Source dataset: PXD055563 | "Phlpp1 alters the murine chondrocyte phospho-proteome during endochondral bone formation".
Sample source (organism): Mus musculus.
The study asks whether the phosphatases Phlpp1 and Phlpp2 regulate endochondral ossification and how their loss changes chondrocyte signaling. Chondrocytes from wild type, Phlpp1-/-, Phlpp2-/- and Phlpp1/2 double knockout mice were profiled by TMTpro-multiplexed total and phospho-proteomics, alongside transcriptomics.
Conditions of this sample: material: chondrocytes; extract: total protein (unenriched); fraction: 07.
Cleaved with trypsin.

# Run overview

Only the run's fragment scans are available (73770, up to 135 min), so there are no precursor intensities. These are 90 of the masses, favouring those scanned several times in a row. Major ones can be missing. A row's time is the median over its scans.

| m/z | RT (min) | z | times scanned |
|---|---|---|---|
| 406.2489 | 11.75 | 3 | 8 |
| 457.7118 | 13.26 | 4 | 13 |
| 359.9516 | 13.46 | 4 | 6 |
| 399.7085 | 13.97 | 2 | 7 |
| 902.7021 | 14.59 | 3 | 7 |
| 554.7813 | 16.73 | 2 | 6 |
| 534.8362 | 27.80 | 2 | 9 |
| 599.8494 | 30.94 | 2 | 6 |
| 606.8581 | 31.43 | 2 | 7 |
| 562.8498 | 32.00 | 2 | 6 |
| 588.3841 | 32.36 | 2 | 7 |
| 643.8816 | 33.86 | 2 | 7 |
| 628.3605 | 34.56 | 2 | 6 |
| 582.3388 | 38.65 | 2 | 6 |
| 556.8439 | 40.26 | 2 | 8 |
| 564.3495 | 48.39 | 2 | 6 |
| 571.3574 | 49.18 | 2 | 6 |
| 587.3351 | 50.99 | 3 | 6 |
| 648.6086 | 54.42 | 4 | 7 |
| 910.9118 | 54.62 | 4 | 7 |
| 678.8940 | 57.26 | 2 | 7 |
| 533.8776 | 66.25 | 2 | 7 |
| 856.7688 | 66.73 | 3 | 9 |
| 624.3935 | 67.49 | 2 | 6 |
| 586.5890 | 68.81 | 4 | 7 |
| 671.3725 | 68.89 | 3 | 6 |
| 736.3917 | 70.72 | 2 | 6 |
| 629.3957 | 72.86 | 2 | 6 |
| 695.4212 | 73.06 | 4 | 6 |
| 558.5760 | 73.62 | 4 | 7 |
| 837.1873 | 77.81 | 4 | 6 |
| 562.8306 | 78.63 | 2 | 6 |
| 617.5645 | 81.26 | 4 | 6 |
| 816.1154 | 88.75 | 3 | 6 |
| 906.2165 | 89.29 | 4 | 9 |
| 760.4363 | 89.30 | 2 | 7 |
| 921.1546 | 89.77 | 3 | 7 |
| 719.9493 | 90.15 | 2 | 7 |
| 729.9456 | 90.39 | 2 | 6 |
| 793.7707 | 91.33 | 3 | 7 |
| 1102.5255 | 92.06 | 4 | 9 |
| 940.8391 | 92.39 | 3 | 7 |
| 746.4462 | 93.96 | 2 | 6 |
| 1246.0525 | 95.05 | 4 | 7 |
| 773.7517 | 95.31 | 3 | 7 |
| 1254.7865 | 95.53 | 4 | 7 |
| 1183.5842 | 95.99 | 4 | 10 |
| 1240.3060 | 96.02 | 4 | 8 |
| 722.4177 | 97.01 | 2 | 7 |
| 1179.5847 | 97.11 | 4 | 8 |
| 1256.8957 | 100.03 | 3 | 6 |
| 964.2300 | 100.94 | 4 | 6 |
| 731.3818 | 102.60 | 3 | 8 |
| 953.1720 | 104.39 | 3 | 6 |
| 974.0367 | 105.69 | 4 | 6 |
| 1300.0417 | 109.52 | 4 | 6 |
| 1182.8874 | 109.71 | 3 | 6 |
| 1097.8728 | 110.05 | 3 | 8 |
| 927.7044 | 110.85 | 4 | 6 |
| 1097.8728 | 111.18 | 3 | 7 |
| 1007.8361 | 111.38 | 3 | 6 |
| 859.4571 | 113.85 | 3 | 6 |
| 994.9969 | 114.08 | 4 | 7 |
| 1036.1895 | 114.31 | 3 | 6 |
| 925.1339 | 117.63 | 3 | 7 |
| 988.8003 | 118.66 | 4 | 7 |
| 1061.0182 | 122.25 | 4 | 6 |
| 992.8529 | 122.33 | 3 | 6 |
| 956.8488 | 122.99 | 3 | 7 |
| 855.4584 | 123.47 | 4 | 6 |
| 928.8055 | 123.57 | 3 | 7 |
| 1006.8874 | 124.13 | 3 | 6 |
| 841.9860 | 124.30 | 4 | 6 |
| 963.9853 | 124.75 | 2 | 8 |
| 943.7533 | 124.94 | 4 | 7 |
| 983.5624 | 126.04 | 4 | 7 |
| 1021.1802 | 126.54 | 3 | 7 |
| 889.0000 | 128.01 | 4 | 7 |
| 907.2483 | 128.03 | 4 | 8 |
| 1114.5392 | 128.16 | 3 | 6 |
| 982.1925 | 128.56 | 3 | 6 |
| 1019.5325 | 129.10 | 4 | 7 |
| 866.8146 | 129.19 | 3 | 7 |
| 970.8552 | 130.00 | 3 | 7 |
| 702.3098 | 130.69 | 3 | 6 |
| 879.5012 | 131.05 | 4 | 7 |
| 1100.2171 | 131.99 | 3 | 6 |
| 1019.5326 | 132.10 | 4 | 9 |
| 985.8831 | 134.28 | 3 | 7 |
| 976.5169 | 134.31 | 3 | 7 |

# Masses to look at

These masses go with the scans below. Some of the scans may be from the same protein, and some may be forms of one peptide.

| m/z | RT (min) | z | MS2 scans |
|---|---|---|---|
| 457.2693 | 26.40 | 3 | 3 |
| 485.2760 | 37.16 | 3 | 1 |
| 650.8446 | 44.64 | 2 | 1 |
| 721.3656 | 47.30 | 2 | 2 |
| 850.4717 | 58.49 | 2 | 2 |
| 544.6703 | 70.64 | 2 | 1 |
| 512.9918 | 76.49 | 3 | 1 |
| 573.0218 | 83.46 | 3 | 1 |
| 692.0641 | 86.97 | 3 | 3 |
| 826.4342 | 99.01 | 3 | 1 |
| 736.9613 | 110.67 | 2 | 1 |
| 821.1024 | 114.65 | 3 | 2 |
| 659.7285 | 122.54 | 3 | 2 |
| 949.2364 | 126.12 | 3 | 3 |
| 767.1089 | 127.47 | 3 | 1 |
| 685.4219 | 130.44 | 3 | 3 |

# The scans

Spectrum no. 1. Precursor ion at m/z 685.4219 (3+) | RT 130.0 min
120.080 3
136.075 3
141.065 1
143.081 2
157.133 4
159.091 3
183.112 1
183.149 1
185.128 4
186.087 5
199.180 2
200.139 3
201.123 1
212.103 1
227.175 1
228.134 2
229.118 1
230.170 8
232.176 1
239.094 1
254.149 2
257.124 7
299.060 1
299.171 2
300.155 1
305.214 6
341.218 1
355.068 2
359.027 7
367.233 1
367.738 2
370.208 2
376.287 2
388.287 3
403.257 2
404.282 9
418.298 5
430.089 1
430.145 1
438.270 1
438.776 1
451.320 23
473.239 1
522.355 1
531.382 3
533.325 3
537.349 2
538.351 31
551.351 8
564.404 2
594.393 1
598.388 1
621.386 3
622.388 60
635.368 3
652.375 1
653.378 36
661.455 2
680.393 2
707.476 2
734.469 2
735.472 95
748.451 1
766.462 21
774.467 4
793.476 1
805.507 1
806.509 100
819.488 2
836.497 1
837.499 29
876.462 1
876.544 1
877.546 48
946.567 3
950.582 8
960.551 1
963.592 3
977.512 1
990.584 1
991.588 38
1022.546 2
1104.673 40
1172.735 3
Peak labels:
m/z 451.320: y1 +K(tmtpro)
m/z 538.351: y2 +S
m/z 653.378: y3 +D
m/z 766.462: y4 +I
m/z 837.499: y5 +A
m/z 950.582: y6 +I
m/z 404.282: b1 +(tmtpro)-V
m/z 551.351: b2 +F
m/z 622.388: b3 +A
m/z 735.472: b4 +L
m/z 806.509: b5 +A
m/z 877.546: b6 +A
m/z 991.588: b7 +N
m/z 1104.673: b8 +L
m/z 635.368: y3-H2O
m/z 748.451: y4-H2O
m/z 819.488: y5-H2O
m/z 376.287: a1
m/z 594.393: a3
m/z 707.476: a4
m/z 963.592: a7
m/z 143.081: internal AA
m/z 157.133: internal AL-CO
m/z 185.128: internal AL
m/z 186.087: internal AN
m/z 199.180: internal LI-CO
m/z 200.139: internal NL-CO
m/z 201.123: internal ID-CO
m/z 227.175: internal LI
m/z 228.134: internal NL
m/z 229.118: internal ID
m/z 257.124: internal AAN
m/z 299.171: internal ANL
m/z 300.155: internal AID
m/z 341.218: internal NLI
m/z 370.208: internal LAAN
m/z 120.080: imm. F
m/z 305.214: intact tag
Leading candidate: (tmtpro)-VFALAANLIAIDSK(tmtpro)
How sure: very high, 99%

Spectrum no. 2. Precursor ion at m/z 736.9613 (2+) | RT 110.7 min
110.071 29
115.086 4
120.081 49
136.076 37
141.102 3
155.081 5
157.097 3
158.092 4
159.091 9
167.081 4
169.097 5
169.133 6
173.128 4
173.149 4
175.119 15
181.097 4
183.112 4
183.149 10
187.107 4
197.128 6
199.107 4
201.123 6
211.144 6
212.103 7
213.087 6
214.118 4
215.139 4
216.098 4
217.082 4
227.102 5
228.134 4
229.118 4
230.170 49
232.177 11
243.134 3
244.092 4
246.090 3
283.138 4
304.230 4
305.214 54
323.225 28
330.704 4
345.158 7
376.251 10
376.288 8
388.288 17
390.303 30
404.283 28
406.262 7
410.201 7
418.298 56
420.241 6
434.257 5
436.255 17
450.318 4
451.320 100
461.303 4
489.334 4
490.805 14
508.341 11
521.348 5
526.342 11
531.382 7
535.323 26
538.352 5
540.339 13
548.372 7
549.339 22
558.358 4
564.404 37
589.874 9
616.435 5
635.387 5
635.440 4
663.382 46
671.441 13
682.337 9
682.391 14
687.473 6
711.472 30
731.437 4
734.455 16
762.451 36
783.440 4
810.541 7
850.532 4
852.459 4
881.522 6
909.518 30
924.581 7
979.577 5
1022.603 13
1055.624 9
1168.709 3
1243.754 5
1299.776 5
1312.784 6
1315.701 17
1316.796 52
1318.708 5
Peak labels:
m/z 451.320: y1 +K(tmtpro)
m/z 564.404: y2 +L
m/z 711.472: y3 +F
m/z 810.541: y4 +V
m/z 924.581: y5 +N
m/z 1055.624: y6 +M
m/z 418.298: b1 +(tmtpro)-L
m/z 549.339: b2 +M
m/z 663.382: b3 +N
m/z 762.451: b4 +V
m/z 909.518: b5 +F
m/z 1022.603: b6 +L
m/z 390.303: a1
m/z 521.348: a2
m/z 635.387: a3
m/z 734.455: a4
m/z 881.522: a5
m/z 345.158: internal MNV
m/z 120.081: imm. F
m/z 305.214: intact tag
Leading candidate: (tmtpro)-LMNVFLK(tmtpro)
How sure: very high, 99%

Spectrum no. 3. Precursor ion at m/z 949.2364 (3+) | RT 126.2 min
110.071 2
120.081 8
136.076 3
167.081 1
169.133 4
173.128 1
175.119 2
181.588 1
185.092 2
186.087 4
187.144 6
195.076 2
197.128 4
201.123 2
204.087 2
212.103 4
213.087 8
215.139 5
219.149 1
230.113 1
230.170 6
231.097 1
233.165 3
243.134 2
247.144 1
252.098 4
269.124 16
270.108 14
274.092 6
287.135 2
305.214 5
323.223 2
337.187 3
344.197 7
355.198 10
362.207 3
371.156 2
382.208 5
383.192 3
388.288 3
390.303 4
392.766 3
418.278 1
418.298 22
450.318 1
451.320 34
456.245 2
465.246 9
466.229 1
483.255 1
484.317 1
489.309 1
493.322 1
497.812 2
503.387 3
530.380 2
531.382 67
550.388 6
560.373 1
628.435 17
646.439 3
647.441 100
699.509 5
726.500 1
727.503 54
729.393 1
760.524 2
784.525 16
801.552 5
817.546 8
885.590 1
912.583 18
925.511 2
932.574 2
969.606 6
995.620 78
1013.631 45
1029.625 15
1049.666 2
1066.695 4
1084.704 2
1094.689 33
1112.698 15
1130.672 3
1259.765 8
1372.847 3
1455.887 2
Peak labels:
m/z 451.320: y1 +K(tmtpro)
m/z 550.388: y2 +V
m/z 647.441: y3 +P
m/z 760.524: y4 +I
m/z 817.546: y5 +G
m/z 932.574: y6 +D
m/z 1029.625: y7 +P
m/z 1130.672: y8 +T
m/z 418.298: b1 +(tmtpro)-L
m/z 531.382: b2 +L
m/z 628.435: b3 +P
m/z 727.503: b4 +V
m/z 784.525: b5 +G
m/z 912.583: b6 +Q
m/z 1013.631: b7 +T
m/z 1112.698: b8 +V
m/z 1259.765: b9 +F
m/z 1372.847: b10 +I
m/z 995.620: b7-H2O
m/z 1094.689: b8-H2O
m/z 1455.887: b11-H2O
m/z 390.303: a1
m/z 503.387: a2
m/z 699.509: a4
m/z 1084.704: a8
m/z 169.133: internal PV-CO
m/z 173.128: internal TV-CO
m/z 185.092: internal PD-CO
m/z 186.087: internal GQ
m/z 187.144: internal IT-CO
m/z 197.128: internal PV
m/z 201.123: internal TV
m/z 212.103: internal QT-H2O
m/z 213.087: internal PD
m/z 215.139: internal IT
m/z 219.149: internal VF-CO
m/z 230.113: internal QT
m/z 231.097: internal ET
m/z 243.134: internal IE
m/z 247.144: internal VF
m/z 269.124: internal GQT-H2O
m/z 270.108: internal PDG
m/z 287.135: internal GQT
m/z 344.197: internal FIT-H2O
m/z 362.207: internal FIT
m/z 371.156: internal TPDG
m/z 382.208: internal PVGQ
m/z 383.192: internal PDGI
m/z 483.255: internal PVGQT
m/z 120.081: imm. F
m/z 305.214: intact tag
Leading candidate: (tmtpro)-LLPVGQTVFITIETPDGIPVK(tmtpro)
How sure: very high, 99%

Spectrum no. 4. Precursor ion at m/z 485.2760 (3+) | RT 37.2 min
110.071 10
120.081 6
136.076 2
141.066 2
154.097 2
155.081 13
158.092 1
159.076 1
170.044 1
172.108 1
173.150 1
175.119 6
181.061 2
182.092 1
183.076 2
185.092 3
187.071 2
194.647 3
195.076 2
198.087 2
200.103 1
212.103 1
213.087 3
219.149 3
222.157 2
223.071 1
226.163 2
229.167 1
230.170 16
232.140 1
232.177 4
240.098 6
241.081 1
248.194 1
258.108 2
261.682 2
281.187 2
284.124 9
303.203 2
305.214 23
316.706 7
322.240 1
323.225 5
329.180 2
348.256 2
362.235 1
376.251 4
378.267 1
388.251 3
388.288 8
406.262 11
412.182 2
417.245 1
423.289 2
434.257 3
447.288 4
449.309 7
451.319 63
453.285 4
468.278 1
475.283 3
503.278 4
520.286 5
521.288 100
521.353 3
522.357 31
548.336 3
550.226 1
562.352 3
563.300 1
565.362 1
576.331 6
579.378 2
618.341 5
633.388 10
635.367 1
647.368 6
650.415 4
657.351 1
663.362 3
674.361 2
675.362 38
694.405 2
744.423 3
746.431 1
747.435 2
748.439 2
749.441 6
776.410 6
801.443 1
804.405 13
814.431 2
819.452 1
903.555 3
Peak labels:
m/z 451.319: y1 +K(tmtpro)
m/z 226.163: y1^2
m/z 522.357: y2 +A
m/z 261.682: y2^2
m/z 650.415: y3 +Q
m/z 406.262: b1 +(tmtpro)-T
m/z 521.288: b2 +D
m/z 618.341: b3 +P
m/z 675.362: b4 +G
m/z 804.405: b5 +E
m/z 633.388: y3-NH3
m/z 819.452: y5-NH3
m/z 503.278: b2-H2O
m/z 657.351: b4-H2O
m/z 378.267: a1
m/z 647.368: a4
m/z 776.410: a5
m/z 155.081: internal PG
m/z 159.076: internal GE-CO
m/z 172.108: internal QA-CO
m/z 185.092: internal DP-CO
m/z 187.071: internal GE
m/z 200.103: internal QA
m/z 213.087: internal DP
m/z 240.098: internal EQ-H2O
m/z 258.108: internal EQ
m/z 284.124: internal PGE
m/z 412.182: internal PGEQ
m/z 305.214: intact tag
Leading candidate: (tmtpro)-TDPGEQAK(tmtpro)
How sure: very high, 99%

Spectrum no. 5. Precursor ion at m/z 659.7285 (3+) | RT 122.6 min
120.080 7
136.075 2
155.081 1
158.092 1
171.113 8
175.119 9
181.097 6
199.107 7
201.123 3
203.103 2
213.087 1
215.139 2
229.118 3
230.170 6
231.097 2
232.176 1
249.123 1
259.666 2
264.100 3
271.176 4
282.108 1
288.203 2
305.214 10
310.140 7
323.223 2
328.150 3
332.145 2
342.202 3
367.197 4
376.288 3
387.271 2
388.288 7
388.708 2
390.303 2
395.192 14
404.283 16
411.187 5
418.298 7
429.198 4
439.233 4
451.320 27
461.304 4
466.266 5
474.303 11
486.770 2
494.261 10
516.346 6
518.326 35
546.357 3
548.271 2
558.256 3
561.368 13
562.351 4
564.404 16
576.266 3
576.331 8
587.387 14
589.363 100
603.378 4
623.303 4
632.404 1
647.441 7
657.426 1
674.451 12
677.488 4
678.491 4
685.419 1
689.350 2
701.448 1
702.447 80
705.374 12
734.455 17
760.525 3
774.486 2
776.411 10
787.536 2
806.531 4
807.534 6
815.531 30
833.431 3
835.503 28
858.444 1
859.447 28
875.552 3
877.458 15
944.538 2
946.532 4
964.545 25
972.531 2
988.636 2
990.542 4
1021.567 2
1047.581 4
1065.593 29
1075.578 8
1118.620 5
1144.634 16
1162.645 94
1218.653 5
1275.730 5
Peak labels:
m/z 175.119: y1 +R
m/z 288.203: y2 +I
m/z 387.271: y3 +V
m/z 474.303: y4 +S
m/z 587.387: y5 +I
m/z 734.455: y6 +F
m/z 835.503: y7 +T
m/z 964.545: y8 +E
m/z 1065.593: y9 +T
m/z 1162.645: y10 +P
m/z 1275.730: y11 +L
m/z 404.283: b1 +(tmtpro)-V
m/z 518.326: b2 +N
m/z 589.363: b3 +A
m/z 702.447: b4 +L
m/z 815.531: b5 +L
m/z 158.092: y1-NH3
m/z 271.176: y2-NH3
m/z 946.532: y8-H2O
m/z 1047.581: y9-H2O
m/z 1144.634: y10-H2O
m/z 685.419: b4-NH3
m/z 376.288: a1
m/z 561.368: a3
m/z 674.451: a4
m/z 787.536: a5
m/z 171.113: internal PT-CO
m/z 181.097: internal PT-H2O
m/z 199.107: internal PT
m/z 201.123: internal IS
m/z 203.103: internal TE-CO
m/z 213.087: internal TE-H2O
m/z 231.097: internal TE
m/z 249.123: internal TF
m/z 310.140: internal PTE-H2O
m/z 328.150: internal PTE
m/z 332.145: internal TET
m/z 429.198: internal PTET
m/z 576.266: internal PTETF
m/z 689.350: internal PTETFI
m/z 120.080: imm. F
m/z 305.214: intact tag
Leading candidate: (tmtpro)-VNALLPTETFISVIR
How sure: very high, 99%

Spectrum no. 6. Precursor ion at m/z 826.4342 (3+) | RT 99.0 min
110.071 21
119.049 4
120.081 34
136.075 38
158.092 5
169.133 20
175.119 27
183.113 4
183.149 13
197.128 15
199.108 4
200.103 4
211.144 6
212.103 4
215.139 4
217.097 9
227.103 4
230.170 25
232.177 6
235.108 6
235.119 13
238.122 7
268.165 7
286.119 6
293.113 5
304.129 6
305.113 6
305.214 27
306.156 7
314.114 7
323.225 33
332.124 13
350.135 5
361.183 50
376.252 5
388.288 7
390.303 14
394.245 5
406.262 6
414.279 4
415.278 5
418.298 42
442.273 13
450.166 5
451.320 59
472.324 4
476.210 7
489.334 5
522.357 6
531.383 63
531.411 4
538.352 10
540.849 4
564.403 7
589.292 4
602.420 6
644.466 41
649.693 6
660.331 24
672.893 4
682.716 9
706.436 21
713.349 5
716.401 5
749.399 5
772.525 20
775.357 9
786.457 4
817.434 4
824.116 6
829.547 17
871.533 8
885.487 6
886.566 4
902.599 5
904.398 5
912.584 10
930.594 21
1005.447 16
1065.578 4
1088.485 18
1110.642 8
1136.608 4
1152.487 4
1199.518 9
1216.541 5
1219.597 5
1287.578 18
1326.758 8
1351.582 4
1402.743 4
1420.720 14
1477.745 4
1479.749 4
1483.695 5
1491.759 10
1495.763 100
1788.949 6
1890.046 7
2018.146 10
Peak labels:
m/z 175.119: y1 +R
m/z 361.183: y3 +GE
m/z 476.210: y4 +D
m/z 589.292: y5 +I
m/z 660.331: y6 +A
m/z 775.357: y7 +D
m/z 904.398: y8 +E
m/z 1005.447: y9 +T
m/z 1152.487: y10 +M(ox)
m/z 1351.582: y12 +AQ
m/z 418.298: b1 +(tmtpro)-I
m/z 531.383: b2 +L
m/z 644.466: b3 +L
m/z 772.525: b4 +Q
m/z 829.547: b5 +G
m/z 930.594: b6 +T
m/z 158.092: y1-NH3
m/z 1088.485: y10-CH4SO
m/z 1216.541: y11-CH4SO
m/z 1287.578: y12-CH4SO
m/z 1483.695: y14-CH4SO
m/z 912.584: b6-H2O
m/z 390.303: a1
m/z 902.599: a6
m/z 268.165: internal PVA
m/z 305.214: intact tag
Leading candidate: (tmtpro)-ILLQGTPVAQM(ox)TEDAIDGER
How sure: very high, 99%

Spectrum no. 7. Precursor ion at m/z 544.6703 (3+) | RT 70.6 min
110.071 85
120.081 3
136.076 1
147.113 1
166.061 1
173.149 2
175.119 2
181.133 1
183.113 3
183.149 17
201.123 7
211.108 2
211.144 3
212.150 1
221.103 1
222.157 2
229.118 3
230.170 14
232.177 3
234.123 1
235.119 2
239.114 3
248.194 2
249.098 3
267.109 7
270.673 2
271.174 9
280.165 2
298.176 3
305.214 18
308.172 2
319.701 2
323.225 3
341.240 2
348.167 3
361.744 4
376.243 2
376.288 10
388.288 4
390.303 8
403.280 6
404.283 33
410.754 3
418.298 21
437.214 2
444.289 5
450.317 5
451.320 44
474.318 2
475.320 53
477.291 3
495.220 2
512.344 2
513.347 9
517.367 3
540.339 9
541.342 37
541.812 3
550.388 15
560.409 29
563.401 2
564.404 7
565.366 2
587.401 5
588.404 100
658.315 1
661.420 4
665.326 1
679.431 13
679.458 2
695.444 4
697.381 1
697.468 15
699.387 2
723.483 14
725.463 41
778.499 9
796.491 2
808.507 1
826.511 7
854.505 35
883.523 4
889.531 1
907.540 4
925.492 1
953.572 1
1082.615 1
Peak labels:
m/z 451.320: y1 +K(tmtpro)
m/z 550.388: y2 +V
m/z 679.431: y3 +E
m/z 778.499: y4 +V
m/z 907.540: y5 +E
m/z 418.298: b1 +(tmtpro)-I
m/z 475.320: b2 +G
m/z 588.404: b3 +L
m/z 725.463: b4 +H
m/z 854.505: b5 +E
m/z 953.572: b6 +V
m/z 477.291: b6^2
m/z 1082.615: b7 +E
m/z 541.812: b7^2
m/z 661.420: y3-H2O
m/z 889.531: y5-H2O
m/z 390.303: a1
m/z 560.409: a3
m/z 697.468: a4
m/z 826.511: a5
m/z 201.123: internal EV-CO
m/z 211.108: internal EV-H2O
m/z 229.118: internal EV
m/z 239.114: internal HE-CO
m/z 249.098: internal HE-H2O
m/z 267.109: internal HE
m/z 308.172: internal GLH
m/z 437.214: internal GLHE
m/z 495.220: internal HEVE
m/z 110.071: imm. H
m/z 305.214: intact tag
Leading candidate: (tmtpro)-IGLHEVEVK(tmtpro)
How sure: very high, 99%

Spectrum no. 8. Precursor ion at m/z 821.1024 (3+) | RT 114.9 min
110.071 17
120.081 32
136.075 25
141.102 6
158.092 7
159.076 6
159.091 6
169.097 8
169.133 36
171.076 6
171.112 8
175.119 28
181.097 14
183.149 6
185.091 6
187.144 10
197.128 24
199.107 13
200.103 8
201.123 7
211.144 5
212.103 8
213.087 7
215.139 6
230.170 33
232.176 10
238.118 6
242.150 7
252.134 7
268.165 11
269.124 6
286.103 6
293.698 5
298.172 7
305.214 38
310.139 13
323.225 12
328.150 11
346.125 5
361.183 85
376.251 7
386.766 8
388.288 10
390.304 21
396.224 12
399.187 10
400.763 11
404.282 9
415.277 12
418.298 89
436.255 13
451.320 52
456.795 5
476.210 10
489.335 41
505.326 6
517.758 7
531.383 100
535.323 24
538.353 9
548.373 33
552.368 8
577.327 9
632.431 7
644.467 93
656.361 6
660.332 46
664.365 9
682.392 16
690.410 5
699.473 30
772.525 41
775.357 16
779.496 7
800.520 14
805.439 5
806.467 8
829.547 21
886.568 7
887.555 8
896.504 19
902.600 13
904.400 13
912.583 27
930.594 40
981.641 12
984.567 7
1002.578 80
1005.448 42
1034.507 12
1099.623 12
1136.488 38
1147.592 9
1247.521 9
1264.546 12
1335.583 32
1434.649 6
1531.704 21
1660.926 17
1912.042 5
Relative to scan 6, the neutral mass is about 16.00 Da lighter. Recurring here: scan 6's b6, y1, y3, y4, y6, y7, y8 and y9. Moved by the same mass: scan 6's y10 to 1136.488, y12 to 1335.583.
Peak labels:
m/z 175.119: y1 +R
m/z 361.183: y3 +GE
m/z 181.097: y3^2
m/z 476.210: y4 +D
m/z 660.332: y6 +AI
m/z 775.357: y7 +D
m/z 904.400: y8 +E
m/z 1005.448: y9 +T
m/z 1136.488: y10 +M
m/z 1264.546: y11 +Q
m/z 1335.583: y12 +A
m/z 1434.649: y13 +V
m/z 1531.704: y14 +P
m/z 418.298: b1 +(tmtpro)-I
m/z 531.383: b2 +L
m/z 644.467: b3 +L
m/z 772.525: b4 +Q
m/z 829.547: b5 +G
m/z 930.594: b6 +T
m/z 158.092: y1-NH3
m/z 1247.521: y11-NH3
m/z 912.583: b6-H2O
m/z 390.304: a1
m/z 902.600: a6
m/z 159.076: internal GT
m/z 169.133: internal PV-CO
m/z 171.112: internal VA
m/z 197.128: internal PV
m/z 199.107: internal TP
m/z 200.103: internal AQ
m/z 242.150: internal LQ
m/z 268.165: internal PVA
m/z 346.125: internal TED
m/z 396.224: internal PVAQ
m/z 305.214: intact tag
Leading candidate: (tmtpro)-ILLQGTPVAQMTEDAIDGER
How sure: very high, 99%

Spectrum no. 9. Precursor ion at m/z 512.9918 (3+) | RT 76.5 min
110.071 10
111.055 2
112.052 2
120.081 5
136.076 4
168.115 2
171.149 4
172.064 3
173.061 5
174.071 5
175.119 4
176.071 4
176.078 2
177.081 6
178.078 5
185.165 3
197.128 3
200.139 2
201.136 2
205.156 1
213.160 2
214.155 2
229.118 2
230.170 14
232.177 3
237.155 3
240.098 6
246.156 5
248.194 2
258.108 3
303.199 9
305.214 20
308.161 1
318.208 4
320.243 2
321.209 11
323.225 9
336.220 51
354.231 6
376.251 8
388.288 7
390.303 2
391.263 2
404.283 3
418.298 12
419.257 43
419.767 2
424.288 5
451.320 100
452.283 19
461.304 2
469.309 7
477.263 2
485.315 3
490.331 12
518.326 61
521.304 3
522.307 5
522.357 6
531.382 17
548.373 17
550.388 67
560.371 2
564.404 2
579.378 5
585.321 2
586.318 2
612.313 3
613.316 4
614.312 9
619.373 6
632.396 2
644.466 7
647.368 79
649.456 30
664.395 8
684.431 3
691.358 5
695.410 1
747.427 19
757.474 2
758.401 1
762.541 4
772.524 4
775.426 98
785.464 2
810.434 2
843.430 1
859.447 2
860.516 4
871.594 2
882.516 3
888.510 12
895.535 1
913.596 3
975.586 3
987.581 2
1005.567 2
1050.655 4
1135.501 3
Peak labels:
m/z 451.320: y1 +K(tmtpro)
m/z 550.388: y2 +V
m/z 649.456: y3 +V
m/z 762.541: y4 +I
m/z 419.257: b1 +(tmtpro)-N
m/z 518.326: b2 +V
m/z 647.368: b3 +E
m/z 775.426: b4 +Q
m/z 888.510: b5 +I
m/z 987.581: b6 +V
m/z 758.401: b4-NH3
m/z 391.263: a1
m/z 490.331: a2
m/z 619.373: a3
m/z 747.427: a4
m/z 860.516: a5
m/z 185.165: internal IV-CO
m/z 213.160: internal IV
m/z 229.118: internal VE
m/z 240.098: internal EQ-H2O
m/z 258.108: internal EQ
m/z 305.214: intact tag
Leading candidate: (tmtpro)-NVEQIVVK(tmtpro)
How sure: very high, 99%

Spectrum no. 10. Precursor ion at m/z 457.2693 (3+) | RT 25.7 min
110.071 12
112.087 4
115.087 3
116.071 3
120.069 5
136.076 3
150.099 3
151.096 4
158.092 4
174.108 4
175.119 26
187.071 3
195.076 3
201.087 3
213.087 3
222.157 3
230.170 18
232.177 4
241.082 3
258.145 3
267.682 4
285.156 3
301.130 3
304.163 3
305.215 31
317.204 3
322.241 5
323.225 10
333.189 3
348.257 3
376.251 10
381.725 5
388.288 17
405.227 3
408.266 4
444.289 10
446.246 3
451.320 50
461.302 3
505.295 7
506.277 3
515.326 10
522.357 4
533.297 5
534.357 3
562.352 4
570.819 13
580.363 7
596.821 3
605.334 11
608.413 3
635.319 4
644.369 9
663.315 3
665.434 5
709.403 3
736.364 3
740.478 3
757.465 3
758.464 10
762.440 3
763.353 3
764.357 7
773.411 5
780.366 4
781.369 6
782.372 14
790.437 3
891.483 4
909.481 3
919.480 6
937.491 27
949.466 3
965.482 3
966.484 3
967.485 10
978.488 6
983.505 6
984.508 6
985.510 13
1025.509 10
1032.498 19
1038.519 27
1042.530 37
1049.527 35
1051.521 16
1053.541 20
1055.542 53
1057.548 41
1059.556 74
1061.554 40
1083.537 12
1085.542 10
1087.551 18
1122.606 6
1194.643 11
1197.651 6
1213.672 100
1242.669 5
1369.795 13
Peak labels:
m/z 451.320: y1 +K(tmtpro)
m/z 580.363: y2 +E
m/z 709.403: y3 +E
m/z 790.437: b5
m/z 919.480: b6 +E
m/z 562.352: y2-H2O
m/z 644.369: b4-NH3
m/z 773.411: b5-NH3
m/z 762.440: a5
m/z 891.483: a6
m/z 1369.795: precursor
m/z 305.215: intact tag
Leading candidate: NGGK(tmtpro)EEK(tmtpro)
How sure: very low, 25%

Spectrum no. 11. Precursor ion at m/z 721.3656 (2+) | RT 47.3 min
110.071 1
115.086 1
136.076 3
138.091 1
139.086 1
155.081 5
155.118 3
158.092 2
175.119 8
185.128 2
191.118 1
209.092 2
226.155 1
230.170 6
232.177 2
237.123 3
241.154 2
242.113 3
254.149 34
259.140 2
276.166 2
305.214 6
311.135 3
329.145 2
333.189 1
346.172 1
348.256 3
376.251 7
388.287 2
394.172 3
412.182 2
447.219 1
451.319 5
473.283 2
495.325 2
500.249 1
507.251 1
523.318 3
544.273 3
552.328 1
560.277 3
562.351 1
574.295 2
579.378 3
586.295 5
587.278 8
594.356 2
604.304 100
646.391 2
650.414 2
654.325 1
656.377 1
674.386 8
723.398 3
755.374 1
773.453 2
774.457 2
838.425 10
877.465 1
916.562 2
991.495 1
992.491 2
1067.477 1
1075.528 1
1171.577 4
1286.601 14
Peak labels:
m/z 175.119: y1 +R
m/z 276.166: y2 +T
m/z 507.251: y5 +GSS
m/z 604.304: y6 +P
m/z 376.251: b1 +(tmtpro)-A
m/z 523.318: b2 +F
m/z 594.356: b3 +A
m/z 723.398: b4 +E
m/z 838.425: b5 +D
m/z 992.491: b7 +PG
m/z 158.092: y1-NH3
m/z 259.140: y2-NH3
m/z 346.172: y3-NH3
m/z 586.295: y6-H2O
m/z 587.278: y6-NH3
m/z 348.256: a1
m/z 495.325: a2
m/z 155.081: internal PG
m/z 242.113: internal PGS
m/z 329.145: internal PGSS
m/z 305.214: intact tag
Leading candidate: (tmtpro)-AFAEDPGSSTR
How sure: very high, 99%

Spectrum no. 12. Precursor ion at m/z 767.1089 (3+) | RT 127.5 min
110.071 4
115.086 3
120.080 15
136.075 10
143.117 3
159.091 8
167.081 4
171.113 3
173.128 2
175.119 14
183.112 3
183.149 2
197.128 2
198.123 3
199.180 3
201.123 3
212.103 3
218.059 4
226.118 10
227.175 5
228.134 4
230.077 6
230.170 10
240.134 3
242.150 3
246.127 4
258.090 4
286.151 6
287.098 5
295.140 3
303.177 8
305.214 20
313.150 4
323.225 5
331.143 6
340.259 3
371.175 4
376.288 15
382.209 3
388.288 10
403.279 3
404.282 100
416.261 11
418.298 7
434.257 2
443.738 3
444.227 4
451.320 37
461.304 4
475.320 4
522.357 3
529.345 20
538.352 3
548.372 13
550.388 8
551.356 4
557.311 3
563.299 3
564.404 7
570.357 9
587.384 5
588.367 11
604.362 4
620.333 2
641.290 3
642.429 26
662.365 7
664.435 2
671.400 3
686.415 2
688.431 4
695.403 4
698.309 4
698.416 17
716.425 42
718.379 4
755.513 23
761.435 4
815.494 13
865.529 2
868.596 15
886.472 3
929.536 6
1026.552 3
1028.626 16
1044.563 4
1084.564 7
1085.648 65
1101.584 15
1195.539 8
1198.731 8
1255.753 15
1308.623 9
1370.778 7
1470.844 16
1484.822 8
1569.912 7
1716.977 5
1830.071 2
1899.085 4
Peak labels:
m/z 175.119: y1 +R
m/z 303.177: y2 +Q
m/z 416.261: y3 +L
m/z 529.345: y4 +L
m/z 642.429: y5 +I
m/z 755.513: y6 +I
m/z 868.596: y7 +L
m/z 1028.626: y8 +C(cam)
m/z 1085.648: y9 +G
m/z 1198.731: y10 +L
m/z 1255.753: y11 +G
m/z 1370.778: y12 +D
m/z 1484.822: y13 +N
m/z 404.282: b1 +(tmtpro)-V
m/z 588.367: b3 +PS
m/z 716.425: b4 +Q
m/z 815.494: b5 +V
m/z 929.536: b6 +N
m/z 1044.563: b7 +D
m/z 1101.584: b8 +G
m/z 286.151: y2-NH3
m/z 570.357: b3-H2O
m/z 698.416: b4-H2O
m/z 1026.552: b7-H2O
m/z 1084.564: b8-NH3
m/z 376.288: a1
m/z 688.431: a4
m/z 761.435: precursor-NH3^3
m/z 143.117: internal GL-CO
m/z 171.113: internal GL
m/z 199.180: internal LI-CO
m/z 218.059: internal GC(cam)
m/z 227.175: internal LI
m/z 228.134: internal QV
m/z 230.077: internal ND
m/z 242.150: internal LQ
m/z 287.098: internal NDG
m/z 295.140: internal PSQ-H2O
m/z 313.150: internal PSQ
m/z 331.143: internal LGC(cam)
m/z 340.259: internal LII
m/z 444.227: internal LGC(cam)L
m/z 641.290: internal PSQVND
m/z 305.214: intact tag
Leading candidate: (tmtpro)-VPSQVNDGLGC(cam)LIILLQR
How sure: very high, 99%

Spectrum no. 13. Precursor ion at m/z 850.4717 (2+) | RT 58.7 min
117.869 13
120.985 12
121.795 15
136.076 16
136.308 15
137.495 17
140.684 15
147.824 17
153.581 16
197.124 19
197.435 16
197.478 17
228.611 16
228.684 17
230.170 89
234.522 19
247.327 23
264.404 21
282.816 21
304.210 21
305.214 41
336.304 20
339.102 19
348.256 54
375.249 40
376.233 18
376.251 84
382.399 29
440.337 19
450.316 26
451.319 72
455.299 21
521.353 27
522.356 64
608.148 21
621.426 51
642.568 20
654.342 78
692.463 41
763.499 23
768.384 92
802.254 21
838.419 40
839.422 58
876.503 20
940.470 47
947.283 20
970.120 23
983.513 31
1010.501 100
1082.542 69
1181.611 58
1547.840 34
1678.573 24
Peak labels: nothing assigned
Leading candidate: unknown

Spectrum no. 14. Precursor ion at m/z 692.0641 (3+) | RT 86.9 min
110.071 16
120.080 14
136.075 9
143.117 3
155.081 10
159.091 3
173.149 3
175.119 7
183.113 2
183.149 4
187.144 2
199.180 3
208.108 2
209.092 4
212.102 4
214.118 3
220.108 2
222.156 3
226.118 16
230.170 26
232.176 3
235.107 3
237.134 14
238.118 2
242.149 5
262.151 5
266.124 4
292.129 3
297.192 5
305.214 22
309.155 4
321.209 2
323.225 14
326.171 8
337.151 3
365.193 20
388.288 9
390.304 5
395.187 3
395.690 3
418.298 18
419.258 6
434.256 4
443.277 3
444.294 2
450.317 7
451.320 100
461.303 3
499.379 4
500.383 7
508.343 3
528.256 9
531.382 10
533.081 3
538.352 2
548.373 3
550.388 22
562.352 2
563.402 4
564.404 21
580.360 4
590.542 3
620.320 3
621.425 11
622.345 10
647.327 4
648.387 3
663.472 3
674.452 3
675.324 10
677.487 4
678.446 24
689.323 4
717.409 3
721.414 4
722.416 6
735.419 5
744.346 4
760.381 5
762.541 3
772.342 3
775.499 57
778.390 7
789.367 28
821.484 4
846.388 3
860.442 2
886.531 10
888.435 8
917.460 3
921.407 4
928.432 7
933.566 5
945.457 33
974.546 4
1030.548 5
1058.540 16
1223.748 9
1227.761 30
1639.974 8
Peak labels:
m/z 451.320: y1 +K(tmtpro)
m/z 550.388: y2 +V
m/z 621.425: y3 +A
m/z 678.446: y4 +G
m/z 775.499: y5 +P
m/z 237.134: b2 +VH
m/z 365.193: b3 +Q
m/z 528.256: b4 +Y
m/z 675.324: b5 +F
m/z 789.367: b6 +N
m/z 395.187: b6^2
m/z 888.435: b7 +V
m/z 945.457: b8 +G
m/z 1058.540: b9 +L
m/z 886.531: y6-NH3
m/z 772.342: b6-NH3
m/z 928.432: b8-NH3
m/z 647.327: a5
m/z 860.442: a7
m/z 917.460: a8
m/z 1030.548: a9
m/z 155.081: internal PG
m/z 214.118: internal NV
m/z 226.118: internal QP
m/z 242.149: internal IQ
m/z 266.124: internal HQ
m/z 292.129: internal QY
m/z 110.071: imm. H
m/z 120.080: imm. F
m/z 136.075: imm. Y
m/z 305.214: intact tag
Leading candidate: VHQYFNVGLIQPGAVK(tmtpro)
How sure: very high, 99%

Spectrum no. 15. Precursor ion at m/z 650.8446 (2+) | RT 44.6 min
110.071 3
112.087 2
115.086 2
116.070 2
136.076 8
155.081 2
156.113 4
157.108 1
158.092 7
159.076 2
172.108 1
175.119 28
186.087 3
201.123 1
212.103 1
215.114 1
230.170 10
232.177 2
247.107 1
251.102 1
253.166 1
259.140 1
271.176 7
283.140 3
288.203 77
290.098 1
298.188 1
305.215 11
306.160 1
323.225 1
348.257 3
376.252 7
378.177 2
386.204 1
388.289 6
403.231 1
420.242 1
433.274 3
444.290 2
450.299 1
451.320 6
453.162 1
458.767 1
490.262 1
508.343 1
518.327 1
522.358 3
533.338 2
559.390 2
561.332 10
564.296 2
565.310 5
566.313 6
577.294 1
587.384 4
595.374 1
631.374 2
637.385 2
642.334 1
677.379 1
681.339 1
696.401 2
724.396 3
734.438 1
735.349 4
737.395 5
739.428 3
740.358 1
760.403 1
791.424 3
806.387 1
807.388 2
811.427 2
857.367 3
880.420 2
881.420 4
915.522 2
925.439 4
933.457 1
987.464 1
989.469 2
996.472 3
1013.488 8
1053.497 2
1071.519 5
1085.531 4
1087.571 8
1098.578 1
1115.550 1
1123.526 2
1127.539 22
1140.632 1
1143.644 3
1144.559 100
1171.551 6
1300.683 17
Peak labels:
m/z 175.119: y1 +R
m/z 288.203: y2 +L
m/z 403.231: y3 +D
m/z 490.262: y4 +S
m/z 577.294: y5 +S
m/z 740.358: y6 +Y
m/z 925.439: y8 +GQ
m/z 376.252: b1 +(tmtpro)-A
m/z 433.274: b2 +G
m/z 561.332: b3 +Q
m/z 724.396: b4 +Y
m/z 811.427: b5 +S
m/z 1013.488: b7 +SD
m/z 157.108: y1-H2O
m/z 158.092: y1-NH3
m/z 271.176: y2-NH3
m/z 386.204: y3-NH3
m/z 348.257: a1
m/z 533.338: a3
m/z 696.401: a4
m/z 642.334: precursor-NH3^2
m/z 1300.683: precursor
m/z 290.098: internal SSD
m/z 453.162: internal YSSD
m/z 112.087: imm. R-NH3
m/z 136.076: imm. Y
m/z 305.215: intact tag
Leading candidate: (tmtpro)-AGQYSSDLR
How sure: very high, 99%
Likely co-fragmented peptide: (tmtpro)-DAEDAVYGR/2 at m/z 650.33, with y5 565.310, b4 735.349, b5 806.387, y8 880.420

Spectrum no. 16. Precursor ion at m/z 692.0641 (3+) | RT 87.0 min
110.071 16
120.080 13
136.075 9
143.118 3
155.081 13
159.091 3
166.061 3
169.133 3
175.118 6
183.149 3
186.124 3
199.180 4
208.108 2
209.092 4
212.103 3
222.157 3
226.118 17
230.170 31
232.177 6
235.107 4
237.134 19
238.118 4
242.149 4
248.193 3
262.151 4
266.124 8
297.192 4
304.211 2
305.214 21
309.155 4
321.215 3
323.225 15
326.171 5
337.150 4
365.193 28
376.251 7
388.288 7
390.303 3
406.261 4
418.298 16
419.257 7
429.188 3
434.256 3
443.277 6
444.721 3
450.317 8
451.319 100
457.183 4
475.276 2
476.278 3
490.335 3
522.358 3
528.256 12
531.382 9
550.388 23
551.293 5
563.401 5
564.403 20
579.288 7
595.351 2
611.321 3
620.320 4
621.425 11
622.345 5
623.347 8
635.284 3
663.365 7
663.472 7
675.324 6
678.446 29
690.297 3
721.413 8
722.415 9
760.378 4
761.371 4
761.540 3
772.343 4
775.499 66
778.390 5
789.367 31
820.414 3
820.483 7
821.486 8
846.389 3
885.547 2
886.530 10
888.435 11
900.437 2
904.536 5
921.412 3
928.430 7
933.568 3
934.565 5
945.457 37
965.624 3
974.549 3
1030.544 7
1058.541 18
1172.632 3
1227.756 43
Same precursor as scan 14 and at about the same time. Recurring here: that scan's b7, b8, b9, y1, y2, y3, y4 and y5.
Peak labels:
m/z 451.319: y1 +K(tmtpro)
m/z 550.388: y2 +V
m/z 621.425: y3 +A
m/z 678.446: y4 +G
m/z 775.499: y5 +P
m/z 237.134: b2 +VH
m/z 365.193: b3 +Q
m/z 528.256: b4 +Y
m/z 675.324: b5 +F
m/z 789.367: b6 +N
m/z 888.435: b7 +V
m/z 444.721: b7^2
m/z 945.457: b8 +G
m/z 1058.541: b9 +L
m/z 886.530: y6-NH3
m/z 772.343: b6-NH3
m/z 928.430: b8-NH3
m/z 761.371: a6
m/z 1030.544: a9
m/z 155.081: internal PG
m/z 226.118: internal QP
m/z 242.149: internal IQ
m/z 266.124: internal HQ
m/z 429.188: internal HQY
m/z 110.071: imm. H
m/z 120.080: imm. F
m/z 136.075: imm. Y
m/z 305.214: intact tag
Leading candidate: VHQYFNVGLIQPGAVK(tmtpro)
How sure: very high, 99%

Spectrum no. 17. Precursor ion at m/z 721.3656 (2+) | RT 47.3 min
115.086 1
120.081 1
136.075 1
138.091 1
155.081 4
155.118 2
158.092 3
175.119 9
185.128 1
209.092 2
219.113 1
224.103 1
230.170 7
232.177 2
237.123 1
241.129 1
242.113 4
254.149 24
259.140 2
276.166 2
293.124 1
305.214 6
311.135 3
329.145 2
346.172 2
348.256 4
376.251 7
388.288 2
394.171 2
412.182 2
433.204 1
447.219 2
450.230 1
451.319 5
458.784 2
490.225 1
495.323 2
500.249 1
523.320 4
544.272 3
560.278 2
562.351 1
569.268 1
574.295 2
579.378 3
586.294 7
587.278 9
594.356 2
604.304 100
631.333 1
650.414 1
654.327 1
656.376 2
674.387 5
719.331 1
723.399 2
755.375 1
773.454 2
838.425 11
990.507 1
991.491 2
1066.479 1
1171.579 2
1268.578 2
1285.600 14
The same precursor as scan 11 and at about the same time. Shared peaks include that scan's b1, b2, b3, b4, b5, y1, y2 and y6.
Peak labels:
m/z 175.119: y1 +R
m/z 276.166: y2 +T
m/z 450.230: y4 +SS
m/z 604.304: y6 +PG
m/z 719.331: y7 +D
m/z 1066.479: y10 +FAE
m/z 376.251: b1 +(tmtpro)-A
m/z 523.320: b2 +F
m/z 594.356: b3 +A
m/z 723.399: b4 +E
m/z 838.425: b5 +D
m/z 158.092: y1-NH3
m/z 259.140: y2-NH3
m/z 346.172: y3-NH3
m/z 433.204: y4-NH3
m/z 490.225: y5-NH3
m/z 586.294: y6-H2O
m/z 587.278: y6-NH3
m/z 348.256: a1
m/z 495.323: a2
m/z 155.081: internal PG
m/z 219.113: internal FA
m/z 224.103: internal PGS-H2O
m/z 242.113: internal PGS
m/z 329.145: internal PGSS
m/z 120.081: imm. F
m/z 305.214: intact tag
Leading candidate: (tmtpro)-AFAEDPGSSTR
How sure: very high, 99%

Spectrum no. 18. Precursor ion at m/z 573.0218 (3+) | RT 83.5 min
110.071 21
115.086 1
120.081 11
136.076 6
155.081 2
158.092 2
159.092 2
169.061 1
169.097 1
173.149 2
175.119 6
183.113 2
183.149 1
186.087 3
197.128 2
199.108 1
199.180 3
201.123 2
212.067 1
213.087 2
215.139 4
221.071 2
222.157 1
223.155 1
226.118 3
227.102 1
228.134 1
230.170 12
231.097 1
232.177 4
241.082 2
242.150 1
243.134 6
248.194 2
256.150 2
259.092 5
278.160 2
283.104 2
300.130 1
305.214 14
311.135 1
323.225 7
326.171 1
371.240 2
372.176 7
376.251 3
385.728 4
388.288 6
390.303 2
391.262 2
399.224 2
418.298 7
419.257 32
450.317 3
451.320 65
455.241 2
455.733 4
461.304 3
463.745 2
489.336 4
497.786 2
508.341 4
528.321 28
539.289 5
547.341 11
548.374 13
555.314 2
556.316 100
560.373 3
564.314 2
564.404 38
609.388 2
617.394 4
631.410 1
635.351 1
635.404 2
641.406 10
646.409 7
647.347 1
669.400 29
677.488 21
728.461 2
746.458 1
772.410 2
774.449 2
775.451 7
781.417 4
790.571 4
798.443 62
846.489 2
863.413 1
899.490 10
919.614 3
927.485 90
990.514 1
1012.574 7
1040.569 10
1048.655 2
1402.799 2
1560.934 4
Peak labels:
m/z 451.320: y1 +K(tmtpro)
m/z 564.404: y2 +I
m/z 677.488: y3 +L
m/z 790.571: y4 +I
m/z 919.614: y5 +E
m/z 1048.655: y6 +E
m/z 419.257: b1 +(tmtpro)-N
m/z 556.316: b2 +H
m/z 669.400: b3 +L
m/z 798.443: b4 +E
m/z 927.485: b5 +E
m/z 1040.569: b6 +I
m/z 539.289: b2-NH3
m/z 781.417: b4-NH3
m/z 455.241: b5-H2O^2
m/z 455.733: b5-NH3^2
m/z 391.262: a1
m/z 528.321: a2
m/z 641.406: a3
m/z 899.490: a5
m/z 1012.574: a6
m/z 215.139: internal LE-CO
m/z 231.097: internal EE-CO
m/z 241.082: internal EE-H2O
m/z 243.134: internal LE
m/z 259.092: internal EE
m/z 372.176: internal LEE
m/z 110.071: imm. H
m/z 305.214: intact tag
Leading candidate: (tmtpro)-NHLEEILIK(tmtpro)
How sure: very high, 99%

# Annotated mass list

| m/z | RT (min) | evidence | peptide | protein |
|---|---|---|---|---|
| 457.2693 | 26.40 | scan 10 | NGGK(tmtpro)EEK(tmtpro) (only a guess) | C3 of Bos taurus, a contaminant, if the peptide is right |
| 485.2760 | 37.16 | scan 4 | (tmtpro)-TDPGEQAK(tmtpro) | C3 of Bos taurus, a contaminant |
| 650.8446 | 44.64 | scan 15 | (tmtpro)-AGQYSSDLR | C3 of Bos taurus, a contaminant |
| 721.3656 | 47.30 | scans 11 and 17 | (tmtpro)-AFAEDPGSSTR | Heatr1 |
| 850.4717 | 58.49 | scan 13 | unknown | - |
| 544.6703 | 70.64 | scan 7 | (tmtpro)-IGLHEVEVK(tmtpro) | C3 of Bos taurus, a contaminant |
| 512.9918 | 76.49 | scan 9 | (tmtpro)-NVEQIVVK(tmtpro) | Heatr1 |
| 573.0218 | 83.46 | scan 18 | (tmtpro)-NHLEEILIK(tmtpro) | Heatr1 |
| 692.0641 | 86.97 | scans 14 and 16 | VHQYFNVGLIQPGAVK(tmtpro) | C3 of Bos taurus, a contaminant |
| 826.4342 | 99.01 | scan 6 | (tmtpro)-ILLQGTPVAQM(ox)TEDAIDGER | C3 of Bos taurus, a contaminant |
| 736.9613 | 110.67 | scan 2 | (tmtpro)-LMNVFLK(tmtpro) | C3 of Bos taurus, a contaminant |
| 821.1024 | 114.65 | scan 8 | (tmtpro)-ILLQGTPVAQMTEDAIDGER | C3 of Bos taurus, a contaminant |
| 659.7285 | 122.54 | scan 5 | (tmtpro)-VNALLPTETFISVIR | Heatr1 |
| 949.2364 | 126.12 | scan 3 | (tmtpro)-LLPVGQTVFITIETPDGIPVK(tmtpro) | C3 of Bos taurus, a contaminant |
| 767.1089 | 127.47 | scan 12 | (tmtpro)-VPSQVNDGLGC(cam)LIILLQR | Heatr1 |
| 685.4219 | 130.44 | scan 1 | (tmtpro)-VFALAANLIAIDSK(tmtpro) | C3 of Bos taurus, a contaminant |

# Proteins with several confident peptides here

- Scans 1, 2, 3, 4, 6, 7, 8, 14, 15 and 16: 8 peptides of Complement C3 (C3, Q2UVX4, Bos taurus), a common contaminant. These scans cover residues 155-175, 477-484, 681-689, 789-795, 904-912, 979-998, 1084-1097 and 1461-1476 of its 1661 residues. Scan 10 may belong here too.
- Scans 5, 9, 11, 12, 17 and 18: 5 peptides of HEAT repeat-containing protein 1 (Heatr1, G3X9B1). These scans cover residues 202-212, 293-310, 377-385, 1371-1378 and 1590-1604 of its 2143 residues.